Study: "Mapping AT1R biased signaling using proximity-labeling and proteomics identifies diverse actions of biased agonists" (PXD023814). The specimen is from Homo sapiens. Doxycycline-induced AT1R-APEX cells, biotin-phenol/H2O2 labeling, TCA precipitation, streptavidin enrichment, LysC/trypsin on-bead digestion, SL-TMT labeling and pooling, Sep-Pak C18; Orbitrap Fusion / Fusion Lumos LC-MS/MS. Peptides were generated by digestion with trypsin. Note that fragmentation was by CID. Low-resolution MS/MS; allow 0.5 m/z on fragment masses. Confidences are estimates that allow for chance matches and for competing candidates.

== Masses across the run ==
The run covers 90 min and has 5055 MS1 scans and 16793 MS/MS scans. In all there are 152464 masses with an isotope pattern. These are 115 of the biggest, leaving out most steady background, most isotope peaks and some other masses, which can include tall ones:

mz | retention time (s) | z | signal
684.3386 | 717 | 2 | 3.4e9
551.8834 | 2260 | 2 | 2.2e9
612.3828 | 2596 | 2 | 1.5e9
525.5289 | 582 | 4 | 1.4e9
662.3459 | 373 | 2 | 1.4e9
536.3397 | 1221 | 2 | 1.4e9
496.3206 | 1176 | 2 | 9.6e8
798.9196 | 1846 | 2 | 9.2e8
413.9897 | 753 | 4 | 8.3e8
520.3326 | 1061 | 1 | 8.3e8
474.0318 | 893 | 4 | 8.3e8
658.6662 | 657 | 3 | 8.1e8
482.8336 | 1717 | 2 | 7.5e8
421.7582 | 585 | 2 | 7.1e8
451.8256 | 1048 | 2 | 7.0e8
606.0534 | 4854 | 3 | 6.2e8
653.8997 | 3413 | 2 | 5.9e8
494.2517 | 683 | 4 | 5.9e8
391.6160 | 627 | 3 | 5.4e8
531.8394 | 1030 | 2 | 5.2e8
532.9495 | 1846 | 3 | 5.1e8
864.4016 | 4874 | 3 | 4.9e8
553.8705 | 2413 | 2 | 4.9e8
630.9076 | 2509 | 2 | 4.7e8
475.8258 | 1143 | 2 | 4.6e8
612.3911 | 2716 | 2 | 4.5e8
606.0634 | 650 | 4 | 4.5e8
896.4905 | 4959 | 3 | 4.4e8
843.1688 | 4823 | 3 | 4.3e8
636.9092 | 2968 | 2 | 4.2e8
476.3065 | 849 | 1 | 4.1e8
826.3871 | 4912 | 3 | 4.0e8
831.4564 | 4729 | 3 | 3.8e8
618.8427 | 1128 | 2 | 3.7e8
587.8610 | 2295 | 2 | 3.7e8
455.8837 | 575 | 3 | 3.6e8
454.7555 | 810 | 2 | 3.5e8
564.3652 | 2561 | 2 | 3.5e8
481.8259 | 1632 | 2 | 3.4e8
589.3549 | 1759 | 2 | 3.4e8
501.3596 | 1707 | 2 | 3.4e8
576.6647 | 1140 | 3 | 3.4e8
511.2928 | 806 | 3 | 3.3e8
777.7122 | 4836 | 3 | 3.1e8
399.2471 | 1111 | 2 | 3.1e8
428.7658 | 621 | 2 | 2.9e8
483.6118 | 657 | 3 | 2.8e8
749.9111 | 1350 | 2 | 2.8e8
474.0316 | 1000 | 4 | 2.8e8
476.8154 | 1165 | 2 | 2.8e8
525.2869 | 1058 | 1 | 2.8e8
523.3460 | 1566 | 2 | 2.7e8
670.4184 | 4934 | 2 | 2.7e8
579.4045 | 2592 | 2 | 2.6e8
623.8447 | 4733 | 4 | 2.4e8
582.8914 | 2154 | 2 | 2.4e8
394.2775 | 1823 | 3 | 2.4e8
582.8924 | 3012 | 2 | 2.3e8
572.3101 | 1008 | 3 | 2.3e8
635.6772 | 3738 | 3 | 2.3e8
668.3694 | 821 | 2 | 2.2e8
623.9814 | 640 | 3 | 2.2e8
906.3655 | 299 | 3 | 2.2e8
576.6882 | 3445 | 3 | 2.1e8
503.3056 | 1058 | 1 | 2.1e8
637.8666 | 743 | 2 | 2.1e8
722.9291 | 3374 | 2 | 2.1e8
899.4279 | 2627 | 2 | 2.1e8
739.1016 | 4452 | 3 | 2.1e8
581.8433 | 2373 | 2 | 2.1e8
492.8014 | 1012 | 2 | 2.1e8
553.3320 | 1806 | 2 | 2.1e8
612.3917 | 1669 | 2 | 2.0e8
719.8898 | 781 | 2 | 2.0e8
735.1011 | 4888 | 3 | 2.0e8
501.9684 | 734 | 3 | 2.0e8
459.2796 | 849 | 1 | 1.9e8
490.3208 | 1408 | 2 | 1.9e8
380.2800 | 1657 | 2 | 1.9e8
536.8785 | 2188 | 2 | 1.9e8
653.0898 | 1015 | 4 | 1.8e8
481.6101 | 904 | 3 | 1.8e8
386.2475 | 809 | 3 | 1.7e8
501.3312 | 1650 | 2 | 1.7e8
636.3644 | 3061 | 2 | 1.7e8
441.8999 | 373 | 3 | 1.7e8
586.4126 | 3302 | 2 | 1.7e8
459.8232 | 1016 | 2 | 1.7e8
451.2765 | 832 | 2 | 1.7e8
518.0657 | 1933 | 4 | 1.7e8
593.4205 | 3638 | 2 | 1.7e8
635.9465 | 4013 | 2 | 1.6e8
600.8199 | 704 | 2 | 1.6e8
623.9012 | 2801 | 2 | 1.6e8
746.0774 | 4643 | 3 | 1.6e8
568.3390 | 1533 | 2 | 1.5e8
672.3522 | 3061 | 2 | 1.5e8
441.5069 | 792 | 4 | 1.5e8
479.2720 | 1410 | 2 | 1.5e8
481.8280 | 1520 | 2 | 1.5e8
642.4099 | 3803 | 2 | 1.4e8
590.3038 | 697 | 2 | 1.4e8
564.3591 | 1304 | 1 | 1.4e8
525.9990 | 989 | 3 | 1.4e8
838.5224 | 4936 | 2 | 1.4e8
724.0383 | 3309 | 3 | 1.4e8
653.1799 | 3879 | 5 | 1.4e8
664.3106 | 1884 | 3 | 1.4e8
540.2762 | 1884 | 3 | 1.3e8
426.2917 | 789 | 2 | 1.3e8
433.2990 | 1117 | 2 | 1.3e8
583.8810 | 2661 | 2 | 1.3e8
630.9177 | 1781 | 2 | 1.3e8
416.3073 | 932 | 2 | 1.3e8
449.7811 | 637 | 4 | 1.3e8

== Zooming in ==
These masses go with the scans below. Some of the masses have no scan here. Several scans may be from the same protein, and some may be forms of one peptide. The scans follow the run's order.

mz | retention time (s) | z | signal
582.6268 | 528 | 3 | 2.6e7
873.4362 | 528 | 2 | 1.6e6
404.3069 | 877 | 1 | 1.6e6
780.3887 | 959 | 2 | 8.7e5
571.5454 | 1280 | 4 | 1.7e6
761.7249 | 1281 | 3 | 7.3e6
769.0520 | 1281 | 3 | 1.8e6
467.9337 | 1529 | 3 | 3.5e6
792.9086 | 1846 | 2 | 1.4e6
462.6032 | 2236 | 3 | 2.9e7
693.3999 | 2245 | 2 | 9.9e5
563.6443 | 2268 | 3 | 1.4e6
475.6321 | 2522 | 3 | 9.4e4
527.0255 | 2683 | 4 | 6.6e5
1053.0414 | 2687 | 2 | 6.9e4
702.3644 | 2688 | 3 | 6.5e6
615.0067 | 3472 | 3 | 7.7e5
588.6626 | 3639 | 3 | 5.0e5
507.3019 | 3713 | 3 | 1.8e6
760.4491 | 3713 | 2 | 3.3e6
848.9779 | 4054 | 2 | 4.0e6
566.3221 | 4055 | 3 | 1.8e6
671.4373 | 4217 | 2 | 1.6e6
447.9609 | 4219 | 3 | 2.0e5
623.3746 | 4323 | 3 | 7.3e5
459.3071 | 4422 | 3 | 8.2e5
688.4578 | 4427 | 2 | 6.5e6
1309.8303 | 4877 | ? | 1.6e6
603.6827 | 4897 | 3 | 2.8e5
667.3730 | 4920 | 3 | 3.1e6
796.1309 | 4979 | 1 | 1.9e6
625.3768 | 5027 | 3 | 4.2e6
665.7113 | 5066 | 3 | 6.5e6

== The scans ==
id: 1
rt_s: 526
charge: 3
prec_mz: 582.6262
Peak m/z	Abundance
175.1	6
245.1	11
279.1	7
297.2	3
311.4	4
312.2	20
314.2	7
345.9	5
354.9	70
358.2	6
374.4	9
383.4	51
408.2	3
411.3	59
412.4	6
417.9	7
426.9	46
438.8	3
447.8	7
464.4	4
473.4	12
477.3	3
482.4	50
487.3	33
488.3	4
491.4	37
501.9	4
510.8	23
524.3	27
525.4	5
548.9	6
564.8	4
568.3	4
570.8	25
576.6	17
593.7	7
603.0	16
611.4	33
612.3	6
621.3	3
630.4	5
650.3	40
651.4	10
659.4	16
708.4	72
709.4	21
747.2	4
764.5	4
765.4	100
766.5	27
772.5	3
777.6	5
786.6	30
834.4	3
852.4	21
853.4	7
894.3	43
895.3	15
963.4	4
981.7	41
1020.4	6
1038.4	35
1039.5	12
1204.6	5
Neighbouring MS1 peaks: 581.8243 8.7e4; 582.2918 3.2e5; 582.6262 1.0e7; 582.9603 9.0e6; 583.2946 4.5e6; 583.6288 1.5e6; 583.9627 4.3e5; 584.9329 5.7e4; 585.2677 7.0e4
Proposed peptide: (+229.16)-QEYDESGPSIVHR
Posterior probability: 99%
Source protein: Actin, cytoplasmic 2 (ACTG1, P63261) (or a close relative)
Fragment matches: 175.1 is y1, 312.2 is y2, 411.3 is y3, 524.3 is y4, 611.4 is y5, 708.4 is y6, 354.9 is y6++, 383.4 is y7++, 852.4 is y8, 426.9 is y8++, 981.7 is y9, 548.9 is y10++, 630.4 is y11++, 358.2 is b1, 487.3 is b2, 650.3 is b3, 894.3 is b5, 1038.4 is b7, 568.3 is b8++, 786.6 is b12++, 374.4 is y7-H2O++, 621.3 is y11-H2O++, 1020.4 is b7-H2O, 510.8 is b7-H2O++, 1204.6 is b9-H2O, 603.0 is b9-H2O++, 659.4 is b10-H2O++, 482.4 is b6-H2O++ or y9-H2O++, 491.4 is y9++ or b6++, 765.4 is b4 or y7, 576.6 is precursor-H2O+++, 412.4 is y3 13C, 488.3 is b2 13C, 525.4 is y4 13C, 612.3 is y5 13C, 651.4 is b3 13C, 709.4 is y6 13C, 853.4 is y8 13C, 895.3 is b5 13C, 1039.5 is b7 13C

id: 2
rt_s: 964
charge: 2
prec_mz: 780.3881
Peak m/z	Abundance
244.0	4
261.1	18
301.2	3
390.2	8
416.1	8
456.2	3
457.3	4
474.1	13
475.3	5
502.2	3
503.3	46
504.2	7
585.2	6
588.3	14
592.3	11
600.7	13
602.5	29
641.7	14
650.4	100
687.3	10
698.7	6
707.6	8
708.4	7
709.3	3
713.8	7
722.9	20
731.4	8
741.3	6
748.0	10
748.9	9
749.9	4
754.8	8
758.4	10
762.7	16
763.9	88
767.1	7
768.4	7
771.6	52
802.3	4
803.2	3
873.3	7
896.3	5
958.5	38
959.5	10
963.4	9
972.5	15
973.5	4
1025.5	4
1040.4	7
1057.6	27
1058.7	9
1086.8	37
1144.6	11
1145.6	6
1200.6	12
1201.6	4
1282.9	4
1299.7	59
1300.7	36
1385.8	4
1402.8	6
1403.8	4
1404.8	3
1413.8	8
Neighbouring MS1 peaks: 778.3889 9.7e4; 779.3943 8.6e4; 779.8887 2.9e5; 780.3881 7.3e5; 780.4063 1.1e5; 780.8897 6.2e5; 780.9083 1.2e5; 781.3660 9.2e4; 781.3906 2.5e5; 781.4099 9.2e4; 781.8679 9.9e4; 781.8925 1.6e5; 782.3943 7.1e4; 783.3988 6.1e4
Proposed peptide: (+229.16)-C(+57.02)LPSDGVQNVNQ
Posterior probability: 99%
Source protein: Reduced folate transporter (SLC19A1, P41440)
Fragment matches: 261.1 is y2, 474.1 is y4, 602.5 is y5, 758.4 is y7, 873.3 is y8, 1057.6 is y10, 390.2 is b1, 503.3 is b2, 687.3 is b4, 802.3 is b5, 958.5 is b7, 1086.8 is b8, 1200.6 is b9, 1299.7 is b10, 1413.8 is b11, 244.0 is y2-NH3, 456.2 is y4-H2O, 457.3 is y4-NH3, 585.2 is y5-NH3, 741.3 is y7-NH3, 1040.4 is y10-NH3, 771.6 is precursor-H2O++, 504.2 is b2 13C, 959.5 is b7 13C, 1058.7 is y10 13C, 1201.6 is b9 13C, 1300.7 is b10 13C

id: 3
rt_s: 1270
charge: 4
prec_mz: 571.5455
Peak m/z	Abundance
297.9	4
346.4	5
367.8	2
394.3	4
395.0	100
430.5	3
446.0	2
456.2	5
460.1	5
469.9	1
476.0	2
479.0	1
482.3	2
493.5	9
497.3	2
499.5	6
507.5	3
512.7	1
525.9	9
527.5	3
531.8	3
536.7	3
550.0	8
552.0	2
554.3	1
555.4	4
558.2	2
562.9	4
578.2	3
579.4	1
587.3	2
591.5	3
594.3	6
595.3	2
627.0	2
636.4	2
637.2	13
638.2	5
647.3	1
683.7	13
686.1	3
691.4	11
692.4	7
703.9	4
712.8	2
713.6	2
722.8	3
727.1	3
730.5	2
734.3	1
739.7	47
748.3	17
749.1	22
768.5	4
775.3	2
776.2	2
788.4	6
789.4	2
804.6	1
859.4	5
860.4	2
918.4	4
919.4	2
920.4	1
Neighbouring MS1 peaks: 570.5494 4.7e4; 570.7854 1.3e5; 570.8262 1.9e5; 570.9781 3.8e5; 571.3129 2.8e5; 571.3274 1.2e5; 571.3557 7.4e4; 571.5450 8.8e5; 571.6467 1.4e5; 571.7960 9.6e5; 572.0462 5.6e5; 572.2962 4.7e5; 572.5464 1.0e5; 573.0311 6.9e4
Proposed peptide: (+229.16)-DYEPPSPSPAPGAPPPPPQR
Posterior probability: 99%
Source protein: Afadin (AFDN, P55196)
Fragment matches: 594.3 is y5, 691.4 is y6, 788.4 is y7, 395.0 is y7++, 859.4 is y8, 683.7 is y14++, 637.2 is b3, 918.4 is b6, 748.3 is b13++, 739.7 is b13-H2O++, 595.3 is y5 13C, 638.2 is b3 13C, 789.4 is y7 13C, 860.4 is y8 13C, 919.4 is b6 13C

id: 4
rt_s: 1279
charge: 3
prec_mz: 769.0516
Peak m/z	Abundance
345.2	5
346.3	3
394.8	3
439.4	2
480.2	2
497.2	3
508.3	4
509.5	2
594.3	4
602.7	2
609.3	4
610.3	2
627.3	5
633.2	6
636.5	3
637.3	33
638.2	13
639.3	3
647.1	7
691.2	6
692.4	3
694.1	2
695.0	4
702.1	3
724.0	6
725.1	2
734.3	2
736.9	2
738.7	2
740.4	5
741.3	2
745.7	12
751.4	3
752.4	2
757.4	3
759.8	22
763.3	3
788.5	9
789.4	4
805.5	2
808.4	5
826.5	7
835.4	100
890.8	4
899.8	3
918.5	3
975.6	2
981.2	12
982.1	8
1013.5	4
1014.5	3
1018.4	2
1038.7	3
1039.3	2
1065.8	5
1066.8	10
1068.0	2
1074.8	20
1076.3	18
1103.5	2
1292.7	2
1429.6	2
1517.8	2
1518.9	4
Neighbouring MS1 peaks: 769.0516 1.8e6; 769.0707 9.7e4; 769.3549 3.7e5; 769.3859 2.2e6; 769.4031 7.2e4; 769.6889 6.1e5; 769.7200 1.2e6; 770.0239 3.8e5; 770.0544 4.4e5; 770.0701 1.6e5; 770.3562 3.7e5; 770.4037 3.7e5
Proposed peptide: not identified

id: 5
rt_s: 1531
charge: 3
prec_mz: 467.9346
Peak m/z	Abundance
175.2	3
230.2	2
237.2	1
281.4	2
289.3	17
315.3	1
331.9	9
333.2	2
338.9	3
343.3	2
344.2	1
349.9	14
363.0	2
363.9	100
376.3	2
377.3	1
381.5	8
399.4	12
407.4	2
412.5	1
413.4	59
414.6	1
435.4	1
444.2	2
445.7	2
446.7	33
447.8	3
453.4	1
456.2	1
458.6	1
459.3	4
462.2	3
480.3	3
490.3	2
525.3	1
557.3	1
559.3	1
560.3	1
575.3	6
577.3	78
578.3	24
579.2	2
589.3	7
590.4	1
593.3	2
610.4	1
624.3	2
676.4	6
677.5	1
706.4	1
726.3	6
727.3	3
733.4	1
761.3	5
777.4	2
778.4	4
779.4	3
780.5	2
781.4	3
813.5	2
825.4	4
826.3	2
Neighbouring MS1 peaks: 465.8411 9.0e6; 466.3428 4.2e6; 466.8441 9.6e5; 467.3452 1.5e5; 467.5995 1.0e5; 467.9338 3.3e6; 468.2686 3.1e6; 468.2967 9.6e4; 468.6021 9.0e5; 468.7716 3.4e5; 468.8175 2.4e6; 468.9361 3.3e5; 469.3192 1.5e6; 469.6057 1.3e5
Proposed peptide: (+229.16)-M(+15.99)IVHVPFGTR
Posterior probability: 99%
Source protein: Biotin--protein ligase (HLCS, P50747)
Fragment matches: 175.2 is y1, 333.2 is y3, 480.3 is y4, 577.3 is y5, 289.3 is y5++, 676.4 is y6, 338.9 is y6++, 407.4 is y7++, 490.3 is b2, 589.3 is b3, 726.3 is b4, 363.9 is b4++, 825.4 is b5, 413.4 is b5++, 578.3 is y5 13C, 590.4 is b3 13C, 677.5 is y6 13C, 727.3 is b4 13C, 826.3 is b5 13C

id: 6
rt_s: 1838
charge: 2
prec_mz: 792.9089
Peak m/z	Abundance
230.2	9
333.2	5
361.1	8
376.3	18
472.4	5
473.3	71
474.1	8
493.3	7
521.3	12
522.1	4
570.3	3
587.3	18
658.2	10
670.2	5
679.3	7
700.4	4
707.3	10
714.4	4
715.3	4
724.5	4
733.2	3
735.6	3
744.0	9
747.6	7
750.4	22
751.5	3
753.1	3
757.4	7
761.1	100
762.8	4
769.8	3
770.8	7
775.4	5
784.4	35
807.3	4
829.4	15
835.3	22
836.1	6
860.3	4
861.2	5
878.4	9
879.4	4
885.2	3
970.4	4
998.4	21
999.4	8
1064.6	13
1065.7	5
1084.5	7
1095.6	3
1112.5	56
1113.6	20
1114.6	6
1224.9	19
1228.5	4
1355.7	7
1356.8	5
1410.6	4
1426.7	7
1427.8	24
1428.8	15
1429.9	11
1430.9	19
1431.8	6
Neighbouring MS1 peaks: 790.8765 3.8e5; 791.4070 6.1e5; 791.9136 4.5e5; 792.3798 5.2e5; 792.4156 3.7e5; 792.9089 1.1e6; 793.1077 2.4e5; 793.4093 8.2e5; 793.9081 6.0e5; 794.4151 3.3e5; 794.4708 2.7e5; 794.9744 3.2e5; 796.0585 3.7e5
Proposed peptide: (+229.16)-MC(+57.02)WQYNPK(+229.16)
Posterior probability: 99%
Source protein: Insulin-like growth factor 1 receptor (IGF1R, P08069)
Fragment matches: 376.3 is y1, 473.3 is y2, 587.3 is y3, 750.4 is y4, 878.4 is y5, 1064.6 is y6, 361.1 is b1, 521.3 is b2, 707.3 is b3, 835.3 is b4, 998.4 is b5, 1112.5 is b6, 570.3 is y3-NH3, 333.2 is a1, 493.3 is a2, 679.3 is a3, 807.3 is a4, 970.4 is a5, 1084.5 is a6, 784.4 is precursor-H2O++, 474.1 is y2 13C, 522.1 is b2 13C, 751.5 is y4 13C, 836.1 is b4 13C, 879.4 is y5 13C, 999.4 is b5 13C, 1065.7 is y6 13C, 1113.6 is b6 13C

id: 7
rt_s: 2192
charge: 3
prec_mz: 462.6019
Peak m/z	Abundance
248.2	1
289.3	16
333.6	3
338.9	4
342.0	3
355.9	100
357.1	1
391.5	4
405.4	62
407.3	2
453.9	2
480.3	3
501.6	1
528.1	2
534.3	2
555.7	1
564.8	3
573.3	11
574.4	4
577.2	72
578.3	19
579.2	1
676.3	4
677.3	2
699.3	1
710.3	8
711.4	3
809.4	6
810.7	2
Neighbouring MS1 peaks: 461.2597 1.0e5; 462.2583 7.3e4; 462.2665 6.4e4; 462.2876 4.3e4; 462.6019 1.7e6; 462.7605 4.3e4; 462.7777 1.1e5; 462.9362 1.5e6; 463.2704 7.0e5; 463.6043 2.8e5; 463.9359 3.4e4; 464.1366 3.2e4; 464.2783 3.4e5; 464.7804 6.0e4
Compared with scan 5, the neutral mass is about 16.00 Da lighter. The peaks in common include scan 5's y4, y5, y5++, y6 and y6++. Shifted by that mass, divided by the ion's charge: that scan's b3 to 573.3, b4 to 710.3, b4++ to 355.9, b5 to 809.4, b5++ to 405.4.
Proposed peptide: (+229.16)-MIVHVPFGTR
Posterior probability: 99%
Source protein: Biotin--protein ligase (HLCS, P50747)
Fragment matches: 480.3 is y4, 577.2 is y5, 289.3 is y5++, 676.3 is y6, 338.9 is y6++, 573.3 is b3, 710.3 is b4, 355.9 is b4++, 809.4 is b5, 405.4 is b5++, 574.4 is b3 13C, 578.3 is y5 13C, 677.3 is y6 13C, 711.4 is b4 13C

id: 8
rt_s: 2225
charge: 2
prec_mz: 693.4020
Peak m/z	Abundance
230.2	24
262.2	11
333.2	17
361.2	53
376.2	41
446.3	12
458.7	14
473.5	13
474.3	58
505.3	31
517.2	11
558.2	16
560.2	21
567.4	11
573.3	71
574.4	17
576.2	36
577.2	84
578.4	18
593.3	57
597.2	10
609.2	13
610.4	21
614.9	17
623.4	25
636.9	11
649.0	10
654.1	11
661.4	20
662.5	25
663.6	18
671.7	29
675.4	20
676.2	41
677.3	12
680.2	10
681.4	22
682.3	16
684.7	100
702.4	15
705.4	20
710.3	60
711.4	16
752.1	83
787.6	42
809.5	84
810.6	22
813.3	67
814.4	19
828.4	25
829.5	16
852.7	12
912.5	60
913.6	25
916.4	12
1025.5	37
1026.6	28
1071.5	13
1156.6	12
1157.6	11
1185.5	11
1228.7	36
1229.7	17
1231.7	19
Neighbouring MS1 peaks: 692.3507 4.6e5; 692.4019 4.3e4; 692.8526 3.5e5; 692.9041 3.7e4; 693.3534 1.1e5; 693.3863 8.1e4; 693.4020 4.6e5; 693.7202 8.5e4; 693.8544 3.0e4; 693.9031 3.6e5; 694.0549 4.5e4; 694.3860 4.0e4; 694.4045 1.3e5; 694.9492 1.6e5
Same neutral mass as scan 7, in a different charge state. The peaks in common include that scan's b3, b4, b5, y5 and y6.
Proposed peptide: (+229.16)-MIVHVPFGTR
Posterior probability: 98%
Source protein: Biotin--protein ligase (HLCS, P50747)
Fragment matches: 577.2 is y5, 676.2 is y6, 813.3 is y7, 912.5 is y8, 1025.5 is y9, 361.2 is b1, 474.3 is b2, 573.3 is b3, 710.3 is b4, 809.5 is b5, 560.2 is y5-NH3, 446.3 is a2, 333.2 is a1 or y3, 684.7 is precursor-H2O++, 574.4 is b3 13C, 578.4 is y5 13C, 677.3 is y6 13C, 711.4 is b4 13C, 810.6 is b5 13C, 814.4 is y7 13C, 913.6 is y8 13C, 1026.6 is y9 13C

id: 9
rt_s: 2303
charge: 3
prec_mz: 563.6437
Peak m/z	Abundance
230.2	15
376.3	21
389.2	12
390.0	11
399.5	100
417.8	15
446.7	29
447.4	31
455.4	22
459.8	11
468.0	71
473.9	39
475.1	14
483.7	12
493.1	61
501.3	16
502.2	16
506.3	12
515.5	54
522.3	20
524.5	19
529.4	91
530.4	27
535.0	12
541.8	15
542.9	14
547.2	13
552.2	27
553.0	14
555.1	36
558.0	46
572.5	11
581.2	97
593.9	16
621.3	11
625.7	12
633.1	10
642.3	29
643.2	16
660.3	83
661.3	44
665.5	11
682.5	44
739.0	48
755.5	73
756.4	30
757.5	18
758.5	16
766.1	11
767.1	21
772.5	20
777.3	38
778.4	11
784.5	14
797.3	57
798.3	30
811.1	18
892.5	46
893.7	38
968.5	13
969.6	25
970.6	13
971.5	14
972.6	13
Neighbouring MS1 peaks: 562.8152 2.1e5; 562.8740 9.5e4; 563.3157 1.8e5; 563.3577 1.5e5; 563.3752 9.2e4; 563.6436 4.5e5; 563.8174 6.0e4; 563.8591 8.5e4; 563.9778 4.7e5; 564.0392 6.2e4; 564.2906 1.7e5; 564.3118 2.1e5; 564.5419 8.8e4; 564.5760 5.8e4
Proposed peptide: (+229.16)-LADIIHHWNANR
Posterior probability: 99%
Source protein: Afadin (AFDN, P55196)
Fragment matches: 660.3 is y5, 797.3 is y6, 399.5 is y6++, 468.0 is y7++, 524.5 is y8++, 581.2 is y9++, 529.4 is b3, 642.3 is b4, 755.5 is b5, 892.5 is b6, 446.7 is b6++, 515.5 is b7++, 665.5 is b9++, 501.3 is a3, 530.4 is b3 13C, 661.3 is y5 13C, 756.4 is b5 13C, 798.3 is y6 13C

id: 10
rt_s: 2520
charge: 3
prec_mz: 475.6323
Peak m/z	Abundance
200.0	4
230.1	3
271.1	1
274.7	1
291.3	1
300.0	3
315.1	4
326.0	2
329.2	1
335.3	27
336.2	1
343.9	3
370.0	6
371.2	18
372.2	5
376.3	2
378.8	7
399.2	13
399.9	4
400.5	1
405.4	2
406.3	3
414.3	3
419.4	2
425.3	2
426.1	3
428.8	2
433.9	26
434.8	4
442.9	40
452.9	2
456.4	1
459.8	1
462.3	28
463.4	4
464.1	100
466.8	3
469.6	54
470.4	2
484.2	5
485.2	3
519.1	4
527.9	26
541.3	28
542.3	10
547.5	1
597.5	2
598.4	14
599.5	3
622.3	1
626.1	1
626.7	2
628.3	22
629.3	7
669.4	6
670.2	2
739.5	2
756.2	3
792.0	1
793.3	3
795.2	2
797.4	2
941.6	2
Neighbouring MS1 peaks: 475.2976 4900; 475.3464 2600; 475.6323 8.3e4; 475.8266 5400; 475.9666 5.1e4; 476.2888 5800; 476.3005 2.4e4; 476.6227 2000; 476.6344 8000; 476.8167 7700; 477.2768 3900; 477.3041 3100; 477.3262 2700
Proposed peptide: (+229.16)-LIAAAQSGLPVR
Posterior probability: 99%
Source protein: RalBP1-associated Eps domain-containing protein 2 (REPS2, Q8NFH8)
Fragment matches: 371.2 is y3, 484.2 is y4, 541.3 is y5, 628.3 is y6, 756.2 is y7, 378.8 is y7++, 414.3 is y8++, 598.4 is b4, 669.4 is b5, 335.3 is b5++, 797.4 is b6, 399.2 is b6++, 442.9 is b7++, 527.9 is b9++, 433.9 is b7-H2O++, 462.3 is b8-H2O++, 469.6 is precursor-H2O+++, 372.2 is y3 13C, 542.3 is y5 13C, 599.5 is b4 13C, 629.3 is y6 13C

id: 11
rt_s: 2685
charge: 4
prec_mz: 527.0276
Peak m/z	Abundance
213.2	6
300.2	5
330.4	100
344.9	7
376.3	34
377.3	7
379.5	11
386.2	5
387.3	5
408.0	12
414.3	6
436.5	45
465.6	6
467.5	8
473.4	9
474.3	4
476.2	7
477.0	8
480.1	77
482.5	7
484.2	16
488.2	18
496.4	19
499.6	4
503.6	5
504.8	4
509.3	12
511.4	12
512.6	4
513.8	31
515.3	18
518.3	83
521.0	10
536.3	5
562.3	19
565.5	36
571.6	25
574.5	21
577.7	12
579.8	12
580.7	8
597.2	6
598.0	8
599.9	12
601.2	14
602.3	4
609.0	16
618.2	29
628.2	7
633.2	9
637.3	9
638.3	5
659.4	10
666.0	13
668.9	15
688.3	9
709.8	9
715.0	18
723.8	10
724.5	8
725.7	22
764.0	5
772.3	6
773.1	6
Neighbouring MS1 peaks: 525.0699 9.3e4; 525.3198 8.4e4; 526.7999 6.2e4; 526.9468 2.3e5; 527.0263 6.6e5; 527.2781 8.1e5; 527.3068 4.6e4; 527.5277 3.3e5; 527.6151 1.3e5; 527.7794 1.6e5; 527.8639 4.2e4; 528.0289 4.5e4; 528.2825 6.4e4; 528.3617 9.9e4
Proposed peptide: (+229.16)-EELSSGDSLSPDPWK(+229.16)
Posterior probability: 99%
Source protein: Afadin (AFDN, P55196)
Fragment matches: 376.3 is y1, 562.3 is y2, 659.4 is y3, 330.4 is y3++, 436.5 is y5++, 480.1 is y6++, 536.3 is y7++, 579.8 is y8++, 637.3 is y9++, 666.0 is y10++, 709.8 is y11++, 488.2 is b2, 601.2 is b3, 688.3 is b4, 574.5 is b9++, 723.8 is b12++, 565.5 is b9-H2O++, 715.0 is b12-H2O++, 377.3 is y1 13C, 602.3 is b3 13C

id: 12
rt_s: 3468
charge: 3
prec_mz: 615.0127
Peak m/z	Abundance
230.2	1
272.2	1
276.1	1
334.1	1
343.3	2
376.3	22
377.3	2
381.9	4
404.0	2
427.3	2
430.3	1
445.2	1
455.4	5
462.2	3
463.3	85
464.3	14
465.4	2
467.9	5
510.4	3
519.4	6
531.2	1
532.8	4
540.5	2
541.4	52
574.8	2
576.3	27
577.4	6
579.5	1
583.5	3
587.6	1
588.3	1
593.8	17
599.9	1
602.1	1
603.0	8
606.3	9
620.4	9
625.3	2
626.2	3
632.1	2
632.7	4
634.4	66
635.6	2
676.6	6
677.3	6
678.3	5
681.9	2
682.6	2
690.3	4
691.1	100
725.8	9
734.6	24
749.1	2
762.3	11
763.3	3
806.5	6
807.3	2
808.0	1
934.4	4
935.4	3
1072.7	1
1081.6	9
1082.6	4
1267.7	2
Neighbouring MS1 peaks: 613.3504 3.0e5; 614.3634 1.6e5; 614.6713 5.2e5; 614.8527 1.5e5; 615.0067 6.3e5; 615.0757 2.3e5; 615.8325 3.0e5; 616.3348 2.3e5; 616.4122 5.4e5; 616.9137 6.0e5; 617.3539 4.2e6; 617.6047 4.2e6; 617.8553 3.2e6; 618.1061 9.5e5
Proposed peptide: (+229.16)-LSTFQQM(+15.99)WISK(+229.16)
Posterior probability: 99%
Source protein: Actin, cytoplasmic 2 (ACTG1, P63261) (or a close relative)
Fragment matches: 376.3 is y1, 463.3 is y2, 576.3 is y3, 762.3 is y4, 381.9 is y4++, 455.4 is y5++, 519.4 is y6++, 583.5 is y7++, 343.3 is b1, 430.3 is b2, 531.2 is b3, 806.5 is b5, 934.4 is b6, 467.9 is b6++, 1081.6 is b7, 541.4 is b7++, 634.4 is b8++, 691.1 is b9++, 734.6 is b10++, 510.4 is y6-H2O++, 725.8 is b10-H2O++ or b10-NH3++, 377.3 is y1 13C, 464.3 is y2 13C, 577.4 is y3 13C, 763.3 is y4 13C, 807.3 is b5 13C, 1082.6 is b7 13C

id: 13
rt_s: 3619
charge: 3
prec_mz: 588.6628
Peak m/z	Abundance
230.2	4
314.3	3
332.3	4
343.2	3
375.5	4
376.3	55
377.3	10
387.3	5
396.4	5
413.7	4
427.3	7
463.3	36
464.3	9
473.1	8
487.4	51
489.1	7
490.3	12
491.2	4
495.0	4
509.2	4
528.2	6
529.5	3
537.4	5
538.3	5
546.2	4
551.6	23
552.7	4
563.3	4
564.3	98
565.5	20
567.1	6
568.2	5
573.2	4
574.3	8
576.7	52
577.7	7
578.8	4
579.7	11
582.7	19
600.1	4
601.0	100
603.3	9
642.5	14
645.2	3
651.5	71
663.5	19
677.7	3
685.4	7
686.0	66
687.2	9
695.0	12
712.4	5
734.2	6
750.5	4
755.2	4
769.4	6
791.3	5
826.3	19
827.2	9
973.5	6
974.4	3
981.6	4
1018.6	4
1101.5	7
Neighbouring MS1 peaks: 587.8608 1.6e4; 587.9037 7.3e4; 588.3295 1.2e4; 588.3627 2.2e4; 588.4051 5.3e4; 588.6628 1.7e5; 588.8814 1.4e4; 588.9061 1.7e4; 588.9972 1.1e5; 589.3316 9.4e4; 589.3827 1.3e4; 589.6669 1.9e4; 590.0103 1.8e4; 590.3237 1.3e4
Proposed peptide: (+229.16)-SFTFGGFQVTSK(+229.16)
Posterior probability: 99%
Source protein: Biotin--protein ligase (HLCS, P50747)
Fragment matches: 376.3 is y1, 463.3 is y2, 564.3 is y3, 663.5 is y4, 332.3 is y4++, 712.4 is b4, 769.4 is b5, 826.3 is b6, 973.5 is b7, 487.4 is b7++, 1101.5 is b8, 551.6 is b8++, 601.0 is b9++, 651.5 is b10++, 695.0 is b11++, 686.0 is b11-H2O++, 642.5 is b10-H2O++ or y10-NH3++, 582.7 is precursor-H2O+++, 377.3 is y1 13C, 565.5 is y3 13C, 827.2 is b6 13C, 974.4 is b7 13C

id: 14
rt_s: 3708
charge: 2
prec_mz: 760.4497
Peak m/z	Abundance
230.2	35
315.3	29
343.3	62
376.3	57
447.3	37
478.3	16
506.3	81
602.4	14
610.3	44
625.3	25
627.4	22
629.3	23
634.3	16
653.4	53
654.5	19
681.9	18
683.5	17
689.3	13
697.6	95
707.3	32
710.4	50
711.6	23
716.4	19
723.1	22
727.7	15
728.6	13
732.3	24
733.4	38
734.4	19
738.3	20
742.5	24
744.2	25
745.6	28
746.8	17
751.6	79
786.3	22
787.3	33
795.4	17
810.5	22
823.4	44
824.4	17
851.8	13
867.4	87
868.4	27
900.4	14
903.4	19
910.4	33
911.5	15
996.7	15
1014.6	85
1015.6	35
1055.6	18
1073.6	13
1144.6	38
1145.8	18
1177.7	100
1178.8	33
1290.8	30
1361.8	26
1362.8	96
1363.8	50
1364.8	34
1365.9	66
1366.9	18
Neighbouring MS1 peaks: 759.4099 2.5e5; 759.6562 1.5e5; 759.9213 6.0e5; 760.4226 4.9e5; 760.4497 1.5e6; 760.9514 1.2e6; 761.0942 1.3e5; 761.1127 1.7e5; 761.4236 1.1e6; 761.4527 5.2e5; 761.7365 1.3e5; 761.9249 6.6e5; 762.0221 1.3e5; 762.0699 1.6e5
Proposed peptide: (+229.16)-LYFGLSYAK(+229.16)
Posterior probability: 99%
Source protein: 3-phosphoinositide-dependent protein kinase 1 (PDPK1, O15530) (or a close relative)
Fragment matches: 376.3 is y1, 447.3 is y2, 610.3 is y3, 697.6 is y4, 810.5 is y5, 867.4 is y6, 1014.6 is y7, 1177.7 is y8, 343.3 is b1, 506.3 is b2, 653.4 is b3, 710.4 is b4, 823.4 is b5, 910.4 is b6, 1073.6 is b7, 1144.6 is b8, 996.7 is y7-H2O, 1055.6 is b7-H2O, 315.3 is a1, 478.3 is a2, 625.3 is a3, 751.6 is precursor-H2O++, 654.5 is b3 13C, 824.4 is b5 13C, 868.4 is y6 13C, 911.5 is b6 13C, 1015.6 is y7 13C, 1145.8 is b8 13C, 1178.8 is y8 13C

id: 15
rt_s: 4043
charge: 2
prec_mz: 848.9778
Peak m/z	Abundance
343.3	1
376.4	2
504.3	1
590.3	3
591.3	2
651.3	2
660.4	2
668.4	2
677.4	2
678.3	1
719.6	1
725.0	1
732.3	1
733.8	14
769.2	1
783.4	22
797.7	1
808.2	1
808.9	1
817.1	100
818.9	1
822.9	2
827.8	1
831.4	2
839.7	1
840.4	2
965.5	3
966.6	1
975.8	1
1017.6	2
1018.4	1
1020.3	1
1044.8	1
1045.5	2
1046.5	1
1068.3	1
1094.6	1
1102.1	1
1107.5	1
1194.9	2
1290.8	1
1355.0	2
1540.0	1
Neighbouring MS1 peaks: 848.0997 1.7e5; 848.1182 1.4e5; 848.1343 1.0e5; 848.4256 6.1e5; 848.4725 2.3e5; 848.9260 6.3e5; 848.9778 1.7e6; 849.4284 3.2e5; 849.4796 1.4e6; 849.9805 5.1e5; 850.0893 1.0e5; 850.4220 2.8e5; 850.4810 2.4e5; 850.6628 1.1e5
Proposed peptide: (+229.16)-LM(+15.99)LEWQFQK(+229.16)
Posterior probability: 90%
Source protein: Afadin (AFDN, P55196)
Fragment matches: 651.3 is y3, 965.5 is y5, 966.6 is y5 13C

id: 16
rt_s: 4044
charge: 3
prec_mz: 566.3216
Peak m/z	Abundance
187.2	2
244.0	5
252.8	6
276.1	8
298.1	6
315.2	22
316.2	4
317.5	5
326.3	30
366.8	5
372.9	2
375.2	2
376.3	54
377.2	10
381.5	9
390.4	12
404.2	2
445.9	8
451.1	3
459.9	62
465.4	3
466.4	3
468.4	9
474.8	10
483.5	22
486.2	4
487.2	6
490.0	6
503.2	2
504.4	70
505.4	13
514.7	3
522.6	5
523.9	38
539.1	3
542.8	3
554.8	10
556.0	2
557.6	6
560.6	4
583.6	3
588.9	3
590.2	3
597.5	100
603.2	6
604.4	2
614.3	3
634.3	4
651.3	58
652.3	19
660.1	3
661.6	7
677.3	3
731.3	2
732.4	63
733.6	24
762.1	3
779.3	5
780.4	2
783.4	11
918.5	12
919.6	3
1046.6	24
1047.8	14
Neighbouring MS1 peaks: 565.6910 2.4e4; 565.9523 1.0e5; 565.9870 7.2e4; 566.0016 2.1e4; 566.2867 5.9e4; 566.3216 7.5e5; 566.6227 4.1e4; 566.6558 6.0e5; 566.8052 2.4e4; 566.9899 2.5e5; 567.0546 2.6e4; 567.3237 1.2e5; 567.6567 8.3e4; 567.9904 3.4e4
Proposed peptide: (+229.16)-LM(+15.99)LEWQFQK(+229.16)
Posterior probability: 99%
Source protein: Afadin (AFDN, P55196)
Fragment matches: 376.3 is y1, 504.4 is y2, 252.8 is y2++, 651.3 is y3, 326.3 is y3++, 390.4 is y4++, 483.5 is y5++, 732.4 is b4, 366.8 is b4++, 918.5 is b5, 459.9 is b5++, 1046.6 is b6, 523.9 is b6++, 597.5 is b7++, 634.3 is y3-NH3, 315.2 is a1, 377.2 is y1 13C, 505.4 is y2 13C, 652.3 is y3 13C, 919.6 is b5 13C, 1047.8 is b6 13C

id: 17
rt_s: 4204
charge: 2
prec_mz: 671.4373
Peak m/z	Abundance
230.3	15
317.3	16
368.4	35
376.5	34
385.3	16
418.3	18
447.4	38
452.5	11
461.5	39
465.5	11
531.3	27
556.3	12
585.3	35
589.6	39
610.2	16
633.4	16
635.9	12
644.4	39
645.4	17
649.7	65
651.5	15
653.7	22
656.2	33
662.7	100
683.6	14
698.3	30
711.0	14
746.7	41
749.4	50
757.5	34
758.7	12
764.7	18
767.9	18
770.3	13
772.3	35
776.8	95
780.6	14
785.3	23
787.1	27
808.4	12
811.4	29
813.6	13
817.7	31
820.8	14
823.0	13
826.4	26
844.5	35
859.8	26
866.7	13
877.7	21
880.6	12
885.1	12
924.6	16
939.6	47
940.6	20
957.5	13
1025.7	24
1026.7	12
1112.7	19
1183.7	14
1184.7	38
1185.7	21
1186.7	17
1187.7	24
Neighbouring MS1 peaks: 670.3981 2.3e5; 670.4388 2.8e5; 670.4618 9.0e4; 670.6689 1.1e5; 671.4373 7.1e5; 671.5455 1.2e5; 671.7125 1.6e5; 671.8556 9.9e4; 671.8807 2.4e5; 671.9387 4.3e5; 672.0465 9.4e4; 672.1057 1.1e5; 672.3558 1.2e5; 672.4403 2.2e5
Proposed peptide: (+229.16)-STLLISIPLR
Posterior probability: 99%
Source protein: Biotin--protein ligase (HLCS, P50747)
Fragment matches: 385.3 is y3, 585.3 is y5, 698.3 is y6, 811.4 is y7, 924.6 is y8, 1025.7 is y9, 317.3 is b1, 418.3 is b2, 531.3 is b3, 644.4 is b4, 757.5 is b5, 844.5 is b6, 957.5 is b7, 826.4 is b6-H2O, 939.6 is b7-H2O, 662.7 is precursor-H2O++, 645.4 is b4 13C, 758.7 is b5 13C, 940.6 is b7-H2O 13C, 1026.7 is y9 13C

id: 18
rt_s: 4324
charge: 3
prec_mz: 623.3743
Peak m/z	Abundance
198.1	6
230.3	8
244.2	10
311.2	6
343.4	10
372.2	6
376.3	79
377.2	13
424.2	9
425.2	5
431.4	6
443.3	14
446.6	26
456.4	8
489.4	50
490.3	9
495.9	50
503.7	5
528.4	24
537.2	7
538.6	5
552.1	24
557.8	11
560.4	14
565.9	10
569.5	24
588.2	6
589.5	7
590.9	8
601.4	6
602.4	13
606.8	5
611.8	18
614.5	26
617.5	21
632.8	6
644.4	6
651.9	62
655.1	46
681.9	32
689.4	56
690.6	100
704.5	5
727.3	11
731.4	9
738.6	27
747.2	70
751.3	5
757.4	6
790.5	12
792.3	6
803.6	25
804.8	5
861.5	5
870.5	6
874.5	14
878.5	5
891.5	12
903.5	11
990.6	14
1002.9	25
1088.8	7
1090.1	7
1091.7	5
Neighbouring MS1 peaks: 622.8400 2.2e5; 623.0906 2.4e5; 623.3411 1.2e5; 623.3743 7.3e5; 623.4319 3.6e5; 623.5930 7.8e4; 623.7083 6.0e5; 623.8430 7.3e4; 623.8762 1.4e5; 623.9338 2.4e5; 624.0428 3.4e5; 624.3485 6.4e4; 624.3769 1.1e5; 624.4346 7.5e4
Proposed peptide: (+229.16)-VTGASFVVFNGALK(+229.16)
Posterior probability: 90%
Source protein: Zinc finger FYVE domain-containing protein 16 (ZFYVE16, Q7Z3T8)
Fragment matches: 376.3 is y1, 489.4 is y2, 560.4 is y3, 731.4 is y5, 878.5 is y6, 244.2 is b3++, 792.3 is b6, 891.5 is b7, 446.6 is b7++, 990.6 is b8, 495.9 is b8++, 569.5 is b9++, 655.1 is b11++, 690.6 is b12++, 747.2 is b13++, 861.5 is y6-NH3, 377.2 is y1 13C, 490.3 is y2 13C

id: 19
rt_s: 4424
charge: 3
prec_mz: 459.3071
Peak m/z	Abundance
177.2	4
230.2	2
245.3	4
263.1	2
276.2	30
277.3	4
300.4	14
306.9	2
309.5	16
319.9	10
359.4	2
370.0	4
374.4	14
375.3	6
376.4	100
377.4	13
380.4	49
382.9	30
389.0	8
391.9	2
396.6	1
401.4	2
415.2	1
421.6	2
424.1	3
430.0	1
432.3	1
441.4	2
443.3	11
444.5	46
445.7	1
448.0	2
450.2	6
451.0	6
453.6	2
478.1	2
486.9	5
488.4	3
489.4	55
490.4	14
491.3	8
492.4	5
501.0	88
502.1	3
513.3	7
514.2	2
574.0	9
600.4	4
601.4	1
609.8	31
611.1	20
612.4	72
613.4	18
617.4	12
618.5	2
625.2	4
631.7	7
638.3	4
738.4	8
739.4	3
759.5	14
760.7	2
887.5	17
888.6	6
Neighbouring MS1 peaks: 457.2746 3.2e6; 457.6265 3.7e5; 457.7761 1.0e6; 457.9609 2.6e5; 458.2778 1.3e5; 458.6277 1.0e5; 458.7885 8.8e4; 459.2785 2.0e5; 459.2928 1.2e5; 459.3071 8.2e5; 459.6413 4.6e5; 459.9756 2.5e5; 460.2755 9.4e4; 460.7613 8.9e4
Proposed peptide: (+229.16)-GILVFQLK(+229.16)
Posterior probability: 99%
Source protein: Afadin (AFDN, P55196)
Fragment matches: 376.4 is y1, 489.4 is y2, 245.3 is y2++, 617.4 is y3, 309.5 is y3++, 382.9 is y4++, 513.3 is b3, 612.4 is b4, 306.9 is b4++, 759.5 is b5, 380.4 is b5++, 887.5 is b6, 444.5 is b6++, 501.0 is b7++, 600.4 is y3-NH3, 377.4 is y1 13C, 490.4 is y2 13C, 514.2 is b3 13C, 601.4 is y3-NH3 13C, 613.4 is b4 13C, 618.5 is y3 13C, 888.6 is b6 13C

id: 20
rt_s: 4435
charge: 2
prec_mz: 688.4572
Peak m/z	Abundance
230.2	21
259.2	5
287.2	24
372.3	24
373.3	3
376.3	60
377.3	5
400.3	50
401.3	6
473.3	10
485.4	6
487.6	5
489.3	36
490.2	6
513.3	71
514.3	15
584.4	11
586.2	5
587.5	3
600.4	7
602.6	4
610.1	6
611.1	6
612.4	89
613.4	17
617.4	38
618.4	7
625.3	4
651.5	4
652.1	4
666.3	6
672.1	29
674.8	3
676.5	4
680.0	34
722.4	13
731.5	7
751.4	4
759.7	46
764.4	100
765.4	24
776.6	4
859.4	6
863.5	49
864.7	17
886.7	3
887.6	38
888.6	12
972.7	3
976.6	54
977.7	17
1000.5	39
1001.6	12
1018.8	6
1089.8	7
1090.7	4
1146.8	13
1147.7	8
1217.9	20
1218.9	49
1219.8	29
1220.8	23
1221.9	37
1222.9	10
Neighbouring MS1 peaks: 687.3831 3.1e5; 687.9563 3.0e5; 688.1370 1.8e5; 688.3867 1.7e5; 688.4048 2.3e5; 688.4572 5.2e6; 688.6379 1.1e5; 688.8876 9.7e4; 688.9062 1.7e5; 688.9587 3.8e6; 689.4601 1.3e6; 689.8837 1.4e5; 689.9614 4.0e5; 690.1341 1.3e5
Same neutral mass as scan 19, in a different charge state and at about the same time. Recurring here: that scan's b3, b4, b6, y1, y2 and y3.
Proposed peptide: (+229.16)-GILVFQLK(+229.16)
Posterior probability: 99%
Source protein: Afadin (AFDN, P55196)
Fragment matches: 376.3 is y1, 489.3 is y2, 617.4 is y3, 764.4 is y4, 863.5 is y5, 976.6 is y6, 1089.8 is y7, 287.2 is b1, 400.3 is b2, 513.3 is b3, 612.4 is b4, 887.6 is b6, 1000.5 is b7, 600.4 is y3-NH3, 259.2 is a1, 372.3 is a2, 485.4 is a3, 731.5 is a5, 972.7 is a7, 377.3 is y1 13C, 401.3 is b2 13C, 490.2 is y2 13C, 514.3 is b3 13C, 613.4 is b4 13C, 618.4 is y3 13C, 765.4 is y4 13C, 864.7 is y5 13C, 888.6 is b6 13C, 977.7 is y6 13C, 1001.6 is b7 13C, 1090.7 is y7 13C

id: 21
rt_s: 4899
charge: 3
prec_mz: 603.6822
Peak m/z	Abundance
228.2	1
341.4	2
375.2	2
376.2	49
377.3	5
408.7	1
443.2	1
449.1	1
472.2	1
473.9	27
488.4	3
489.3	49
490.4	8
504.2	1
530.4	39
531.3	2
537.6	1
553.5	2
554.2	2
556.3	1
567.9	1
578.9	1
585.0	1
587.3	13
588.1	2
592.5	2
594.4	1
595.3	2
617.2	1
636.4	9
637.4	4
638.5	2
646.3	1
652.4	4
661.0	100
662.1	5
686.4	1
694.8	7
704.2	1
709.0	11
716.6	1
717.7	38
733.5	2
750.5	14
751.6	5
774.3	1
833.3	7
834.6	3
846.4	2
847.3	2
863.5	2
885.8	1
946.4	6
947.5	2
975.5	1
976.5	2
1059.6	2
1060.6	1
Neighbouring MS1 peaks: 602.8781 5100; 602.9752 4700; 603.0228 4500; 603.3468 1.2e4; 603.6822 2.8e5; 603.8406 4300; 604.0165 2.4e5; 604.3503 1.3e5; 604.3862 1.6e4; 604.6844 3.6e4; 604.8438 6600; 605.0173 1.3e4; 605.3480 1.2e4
Proposed peptide: (+229.16)-MANASELLNFIK(+229.16)
Posterior probability: 99%
Source protein: Afadin (AFDN, P55196)
Fragment matches: 376.2 is y1, 489.3 is y2, 636.4 is y3, 750.5 is y4, 553.5 is y7++, 833.3 is b6, 946.4 is b7, 473.9 is b7++, 530.4 is b8++, 587.3 is b9++, 661.0 is b10++, 717.7 is b11++, 733.5 is y4-NH3, 377.3 is y1 13C, 490.4 is y2 13C, 637.4 is y3 13C, 751.6 is y4 13C, 947.5 is b7 13C

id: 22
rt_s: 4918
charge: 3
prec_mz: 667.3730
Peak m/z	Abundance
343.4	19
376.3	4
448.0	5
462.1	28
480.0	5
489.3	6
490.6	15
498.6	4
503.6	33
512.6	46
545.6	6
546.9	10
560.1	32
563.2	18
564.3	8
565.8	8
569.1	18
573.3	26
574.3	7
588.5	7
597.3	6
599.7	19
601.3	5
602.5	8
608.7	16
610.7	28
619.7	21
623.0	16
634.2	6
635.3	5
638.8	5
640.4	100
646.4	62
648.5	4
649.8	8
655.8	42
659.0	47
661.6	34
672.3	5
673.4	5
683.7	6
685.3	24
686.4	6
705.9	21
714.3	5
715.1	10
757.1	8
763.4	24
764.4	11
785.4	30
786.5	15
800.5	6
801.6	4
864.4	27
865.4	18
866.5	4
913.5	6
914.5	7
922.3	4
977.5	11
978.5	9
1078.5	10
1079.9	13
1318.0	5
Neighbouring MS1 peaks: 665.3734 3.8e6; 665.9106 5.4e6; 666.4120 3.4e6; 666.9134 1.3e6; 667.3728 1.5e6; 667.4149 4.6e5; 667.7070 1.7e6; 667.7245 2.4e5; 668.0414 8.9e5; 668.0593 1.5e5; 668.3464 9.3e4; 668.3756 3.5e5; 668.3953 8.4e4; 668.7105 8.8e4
Proposed peptide: (+229.16)-IDDVLHTLTGAM(+15.99)SLLR
Posterior probability: 99%
Source protein: Afadin (AFDN, P55196)
Fragment matches: 763.4 is y7, 864.4 is y8, 977.5 is y9, 489.3 is y9++, 1078.5 is y10, 608.7 is y11++, 714.3 is y13++, 343.4 is b1, 573.3 is b3, 672.3 is b4, 785.4 is b5, 462.1 is b6++, 512.6 is b7++, 569.1 is b8++, 619.7 is b9++, 683.7 is b11++, 757.1 is b12++, 800.5 is b13++, 913.5 is b15++, 638.8 is b10-H2O++, 705.9 is y13-NH3++ or y13-H2O++, 661.6 is precursor-H2O+++, 574.3 is b3 13C, 764.4 is y7 13C, 786.5 is b5 13C, 865.4 is y8 13C, 978.5 is y9 13C

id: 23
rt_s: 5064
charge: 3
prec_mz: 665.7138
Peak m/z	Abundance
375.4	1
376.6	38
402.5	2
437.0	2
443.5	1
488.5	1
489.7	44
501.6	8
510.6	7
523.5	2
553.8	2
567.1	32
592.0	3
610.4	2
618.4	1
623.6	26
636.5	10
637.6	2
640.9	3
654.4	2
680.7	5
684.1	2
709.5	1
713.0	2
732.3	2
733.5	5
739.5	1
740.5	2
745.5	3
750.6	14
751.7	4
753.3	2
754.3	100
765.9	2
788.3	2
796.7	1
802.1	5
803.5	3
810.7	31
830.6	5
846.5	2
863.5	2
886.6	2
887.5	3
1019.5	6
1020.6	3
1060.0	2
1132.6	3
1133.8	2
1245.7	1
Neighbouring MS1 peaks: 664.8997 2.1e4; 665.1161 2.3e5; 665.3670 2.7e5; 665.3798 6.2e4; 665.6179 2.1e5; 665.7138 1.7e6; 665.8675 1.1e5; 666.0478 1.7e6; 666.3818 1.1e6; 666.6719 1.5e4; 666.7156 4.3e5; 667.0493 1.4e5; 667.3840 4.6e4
Compared with scan 21, the neutral mass is about 186.09 Da heavier. Shared peaks include that scan's y1, y3 and y4. Shifted by that mass, divided by the ion's charge: that scan's b6 to 1019.5 (b7 here), b7 to 1132.6 (b8 here), b7++ to 567.1 (b8++ here), b10++ to 754.3 (b11++ here), b11++ to 810.7 (b12++ here).
Proposed peptide: (+229.16)-WMANASELLNFIK(+229.16)
Posterior probability: 90%
Source protein: Afadin (AFDN, P55196)
Fragment matches: 376.6 is y1, 636.5 is y3, 750.6 is y4, 803.5 is b5, 1019.5 is b7, 510.6 is b7++, 1132.6 is b8, 567.1 is b8++, 754.3 is b11++, 810.7 is b12++, 733.5 is y4-NH3, 501.6 is b7-H2O++, 623.6 is b9++ or y9-H2O++, 637.6 is y3 13C, 751.7 is y4 13C, 1020.6 is b7 13C, 1133.8 is b8 13C

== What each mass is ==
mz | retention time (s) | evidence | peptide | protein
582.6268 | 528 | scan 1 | (+229.16)-QEYDESGPSIVHR | ACTG1 (or a close relative)
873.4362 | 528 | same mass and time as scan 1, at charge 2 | (+229.16)-QEYDESGPSIVHR | ACTG1 (or a close relative)
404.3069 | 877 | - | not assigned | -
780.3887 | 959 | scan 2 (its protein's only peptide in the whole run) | (+229.16)-C(+57.02)LPSDGVQNVNQ | SLC19A1 (rests on one peptide)
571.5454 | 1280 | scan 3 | (+229.16)-DYEPPSPSPAPGAPPPPPQR | AFDN
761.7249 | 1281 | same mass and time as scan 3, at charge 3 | (+229.16)-DYEPPSPSPAPGAPPPPPQR | AFDN
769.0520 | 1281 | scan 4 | not assigned | -
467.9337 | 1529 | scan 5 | (+229.16)-M(+15.99)IVHVPFGTR | HLCS
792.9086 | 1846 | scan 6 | (+229.16)-MC(+57.02)WQYNPK(+229.16) | IGF1R
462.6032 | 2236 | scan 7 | (+229.16)-MIVHVPFGTR | HLCS
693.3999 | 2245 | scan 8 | (+229.16)-MIVHVPFGTR | HLCS
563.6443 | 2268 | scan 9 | (+229.16)-LADIIHHWNANR | AFDN
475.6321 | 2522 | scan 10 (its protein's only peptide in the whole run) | (+229.16)-LIAAAQSGLPVR | REPS2 (rests on one peptide)
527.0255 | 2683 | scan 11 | (+229.16)-EELSSGDSLSPDPWK(+229.16) | AFDN
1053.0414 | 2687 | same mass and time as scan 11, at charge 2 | (+229.16)-EELSSGDSLSPDPWK(+229.16) | AFDN
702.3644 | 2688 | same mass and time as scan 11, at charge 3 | (+229.16)-EELSSGDSLSPDPWK(+229.16) | AFDN
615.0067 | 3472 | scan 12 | (+229.16)-LSTFQQM(+15.99)WISK(+229.16) | ACTG1 (or a close relative)
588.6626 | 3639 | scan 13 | (+229.16)-SFTFGGFQVTSK(+229.16) | HLCS
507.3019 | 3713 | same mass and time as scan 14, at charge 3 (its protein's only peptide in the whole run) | (+229.16)-LYFGLSYAK(+229.16) | PDPK1 (or a close relative) (rests on one peptide)
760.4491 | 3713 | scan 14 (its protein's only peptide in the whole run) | (+229.16)-LYFGLSYAK(+229.16) | PDPK1 (or a close relative) (rests on one peptide)
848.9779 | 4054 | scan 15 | (+229.16)-LM(+15.99)LEWQFQK(+229.16) | AFDN
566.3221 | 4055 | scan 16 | (+229.16)-LM(+15.99)LEWQFQK(+229.16) | AFDN
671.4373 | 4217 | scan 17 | (+229.16)-STLLISIPLR | HLCS
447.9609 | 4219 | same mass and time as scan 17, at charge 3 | (+229.16)-STLLISIPLR | HLCS
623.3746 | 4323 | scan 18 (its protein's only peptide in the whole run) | (+229.16)-VTGASFVVFNGALK(+229.16) | ZFYVE16 (rests on one peptide)
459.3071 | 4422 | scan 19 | (+229.16)-GILVFQLK(+229.16) | AFDN
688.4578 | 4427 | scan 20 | (+229.16)-GILVFQLK(+229.16) | AFDN
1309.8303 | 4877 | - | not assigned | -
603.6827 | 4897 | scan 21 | (+229.16)-MANASELLNFIK(+229.16) | AFDN
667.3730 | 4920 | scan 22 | (+229.16)-IDDVLHTLTGAM(+15.99)SLLR | AFDN
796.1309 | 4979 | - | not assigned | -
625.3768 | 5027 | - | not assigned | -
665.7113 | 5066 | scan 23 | (+229.16)-WMANASELLNFIK(+229.16) | AFDN

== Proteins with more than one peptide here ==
- Scans 1 and 12: 2 peptides of Actin, cytoplasmic 2 (ACTG1, P63261). These scans cover residues 349-372 of its 375 residues. Each could also come from a close relative.
- Scans 3, 9, 11, 15, 16, 19, 20, 21, 22 and 23: 8 peptides of Afadin (AFDN, P55196). These scans cover residues 13-24, 337-344, 691-703, 759-774, 1503-1517, 1560-1568 and 1691-1710 of its 1824 residues.
- Scans 5, 7, 8, 13 and 17: 3 peptides of Biotin--protein ligase (HLCS, P50747). These scans cover residues 249-260, 315-324 and 522-531 of its 726 residues.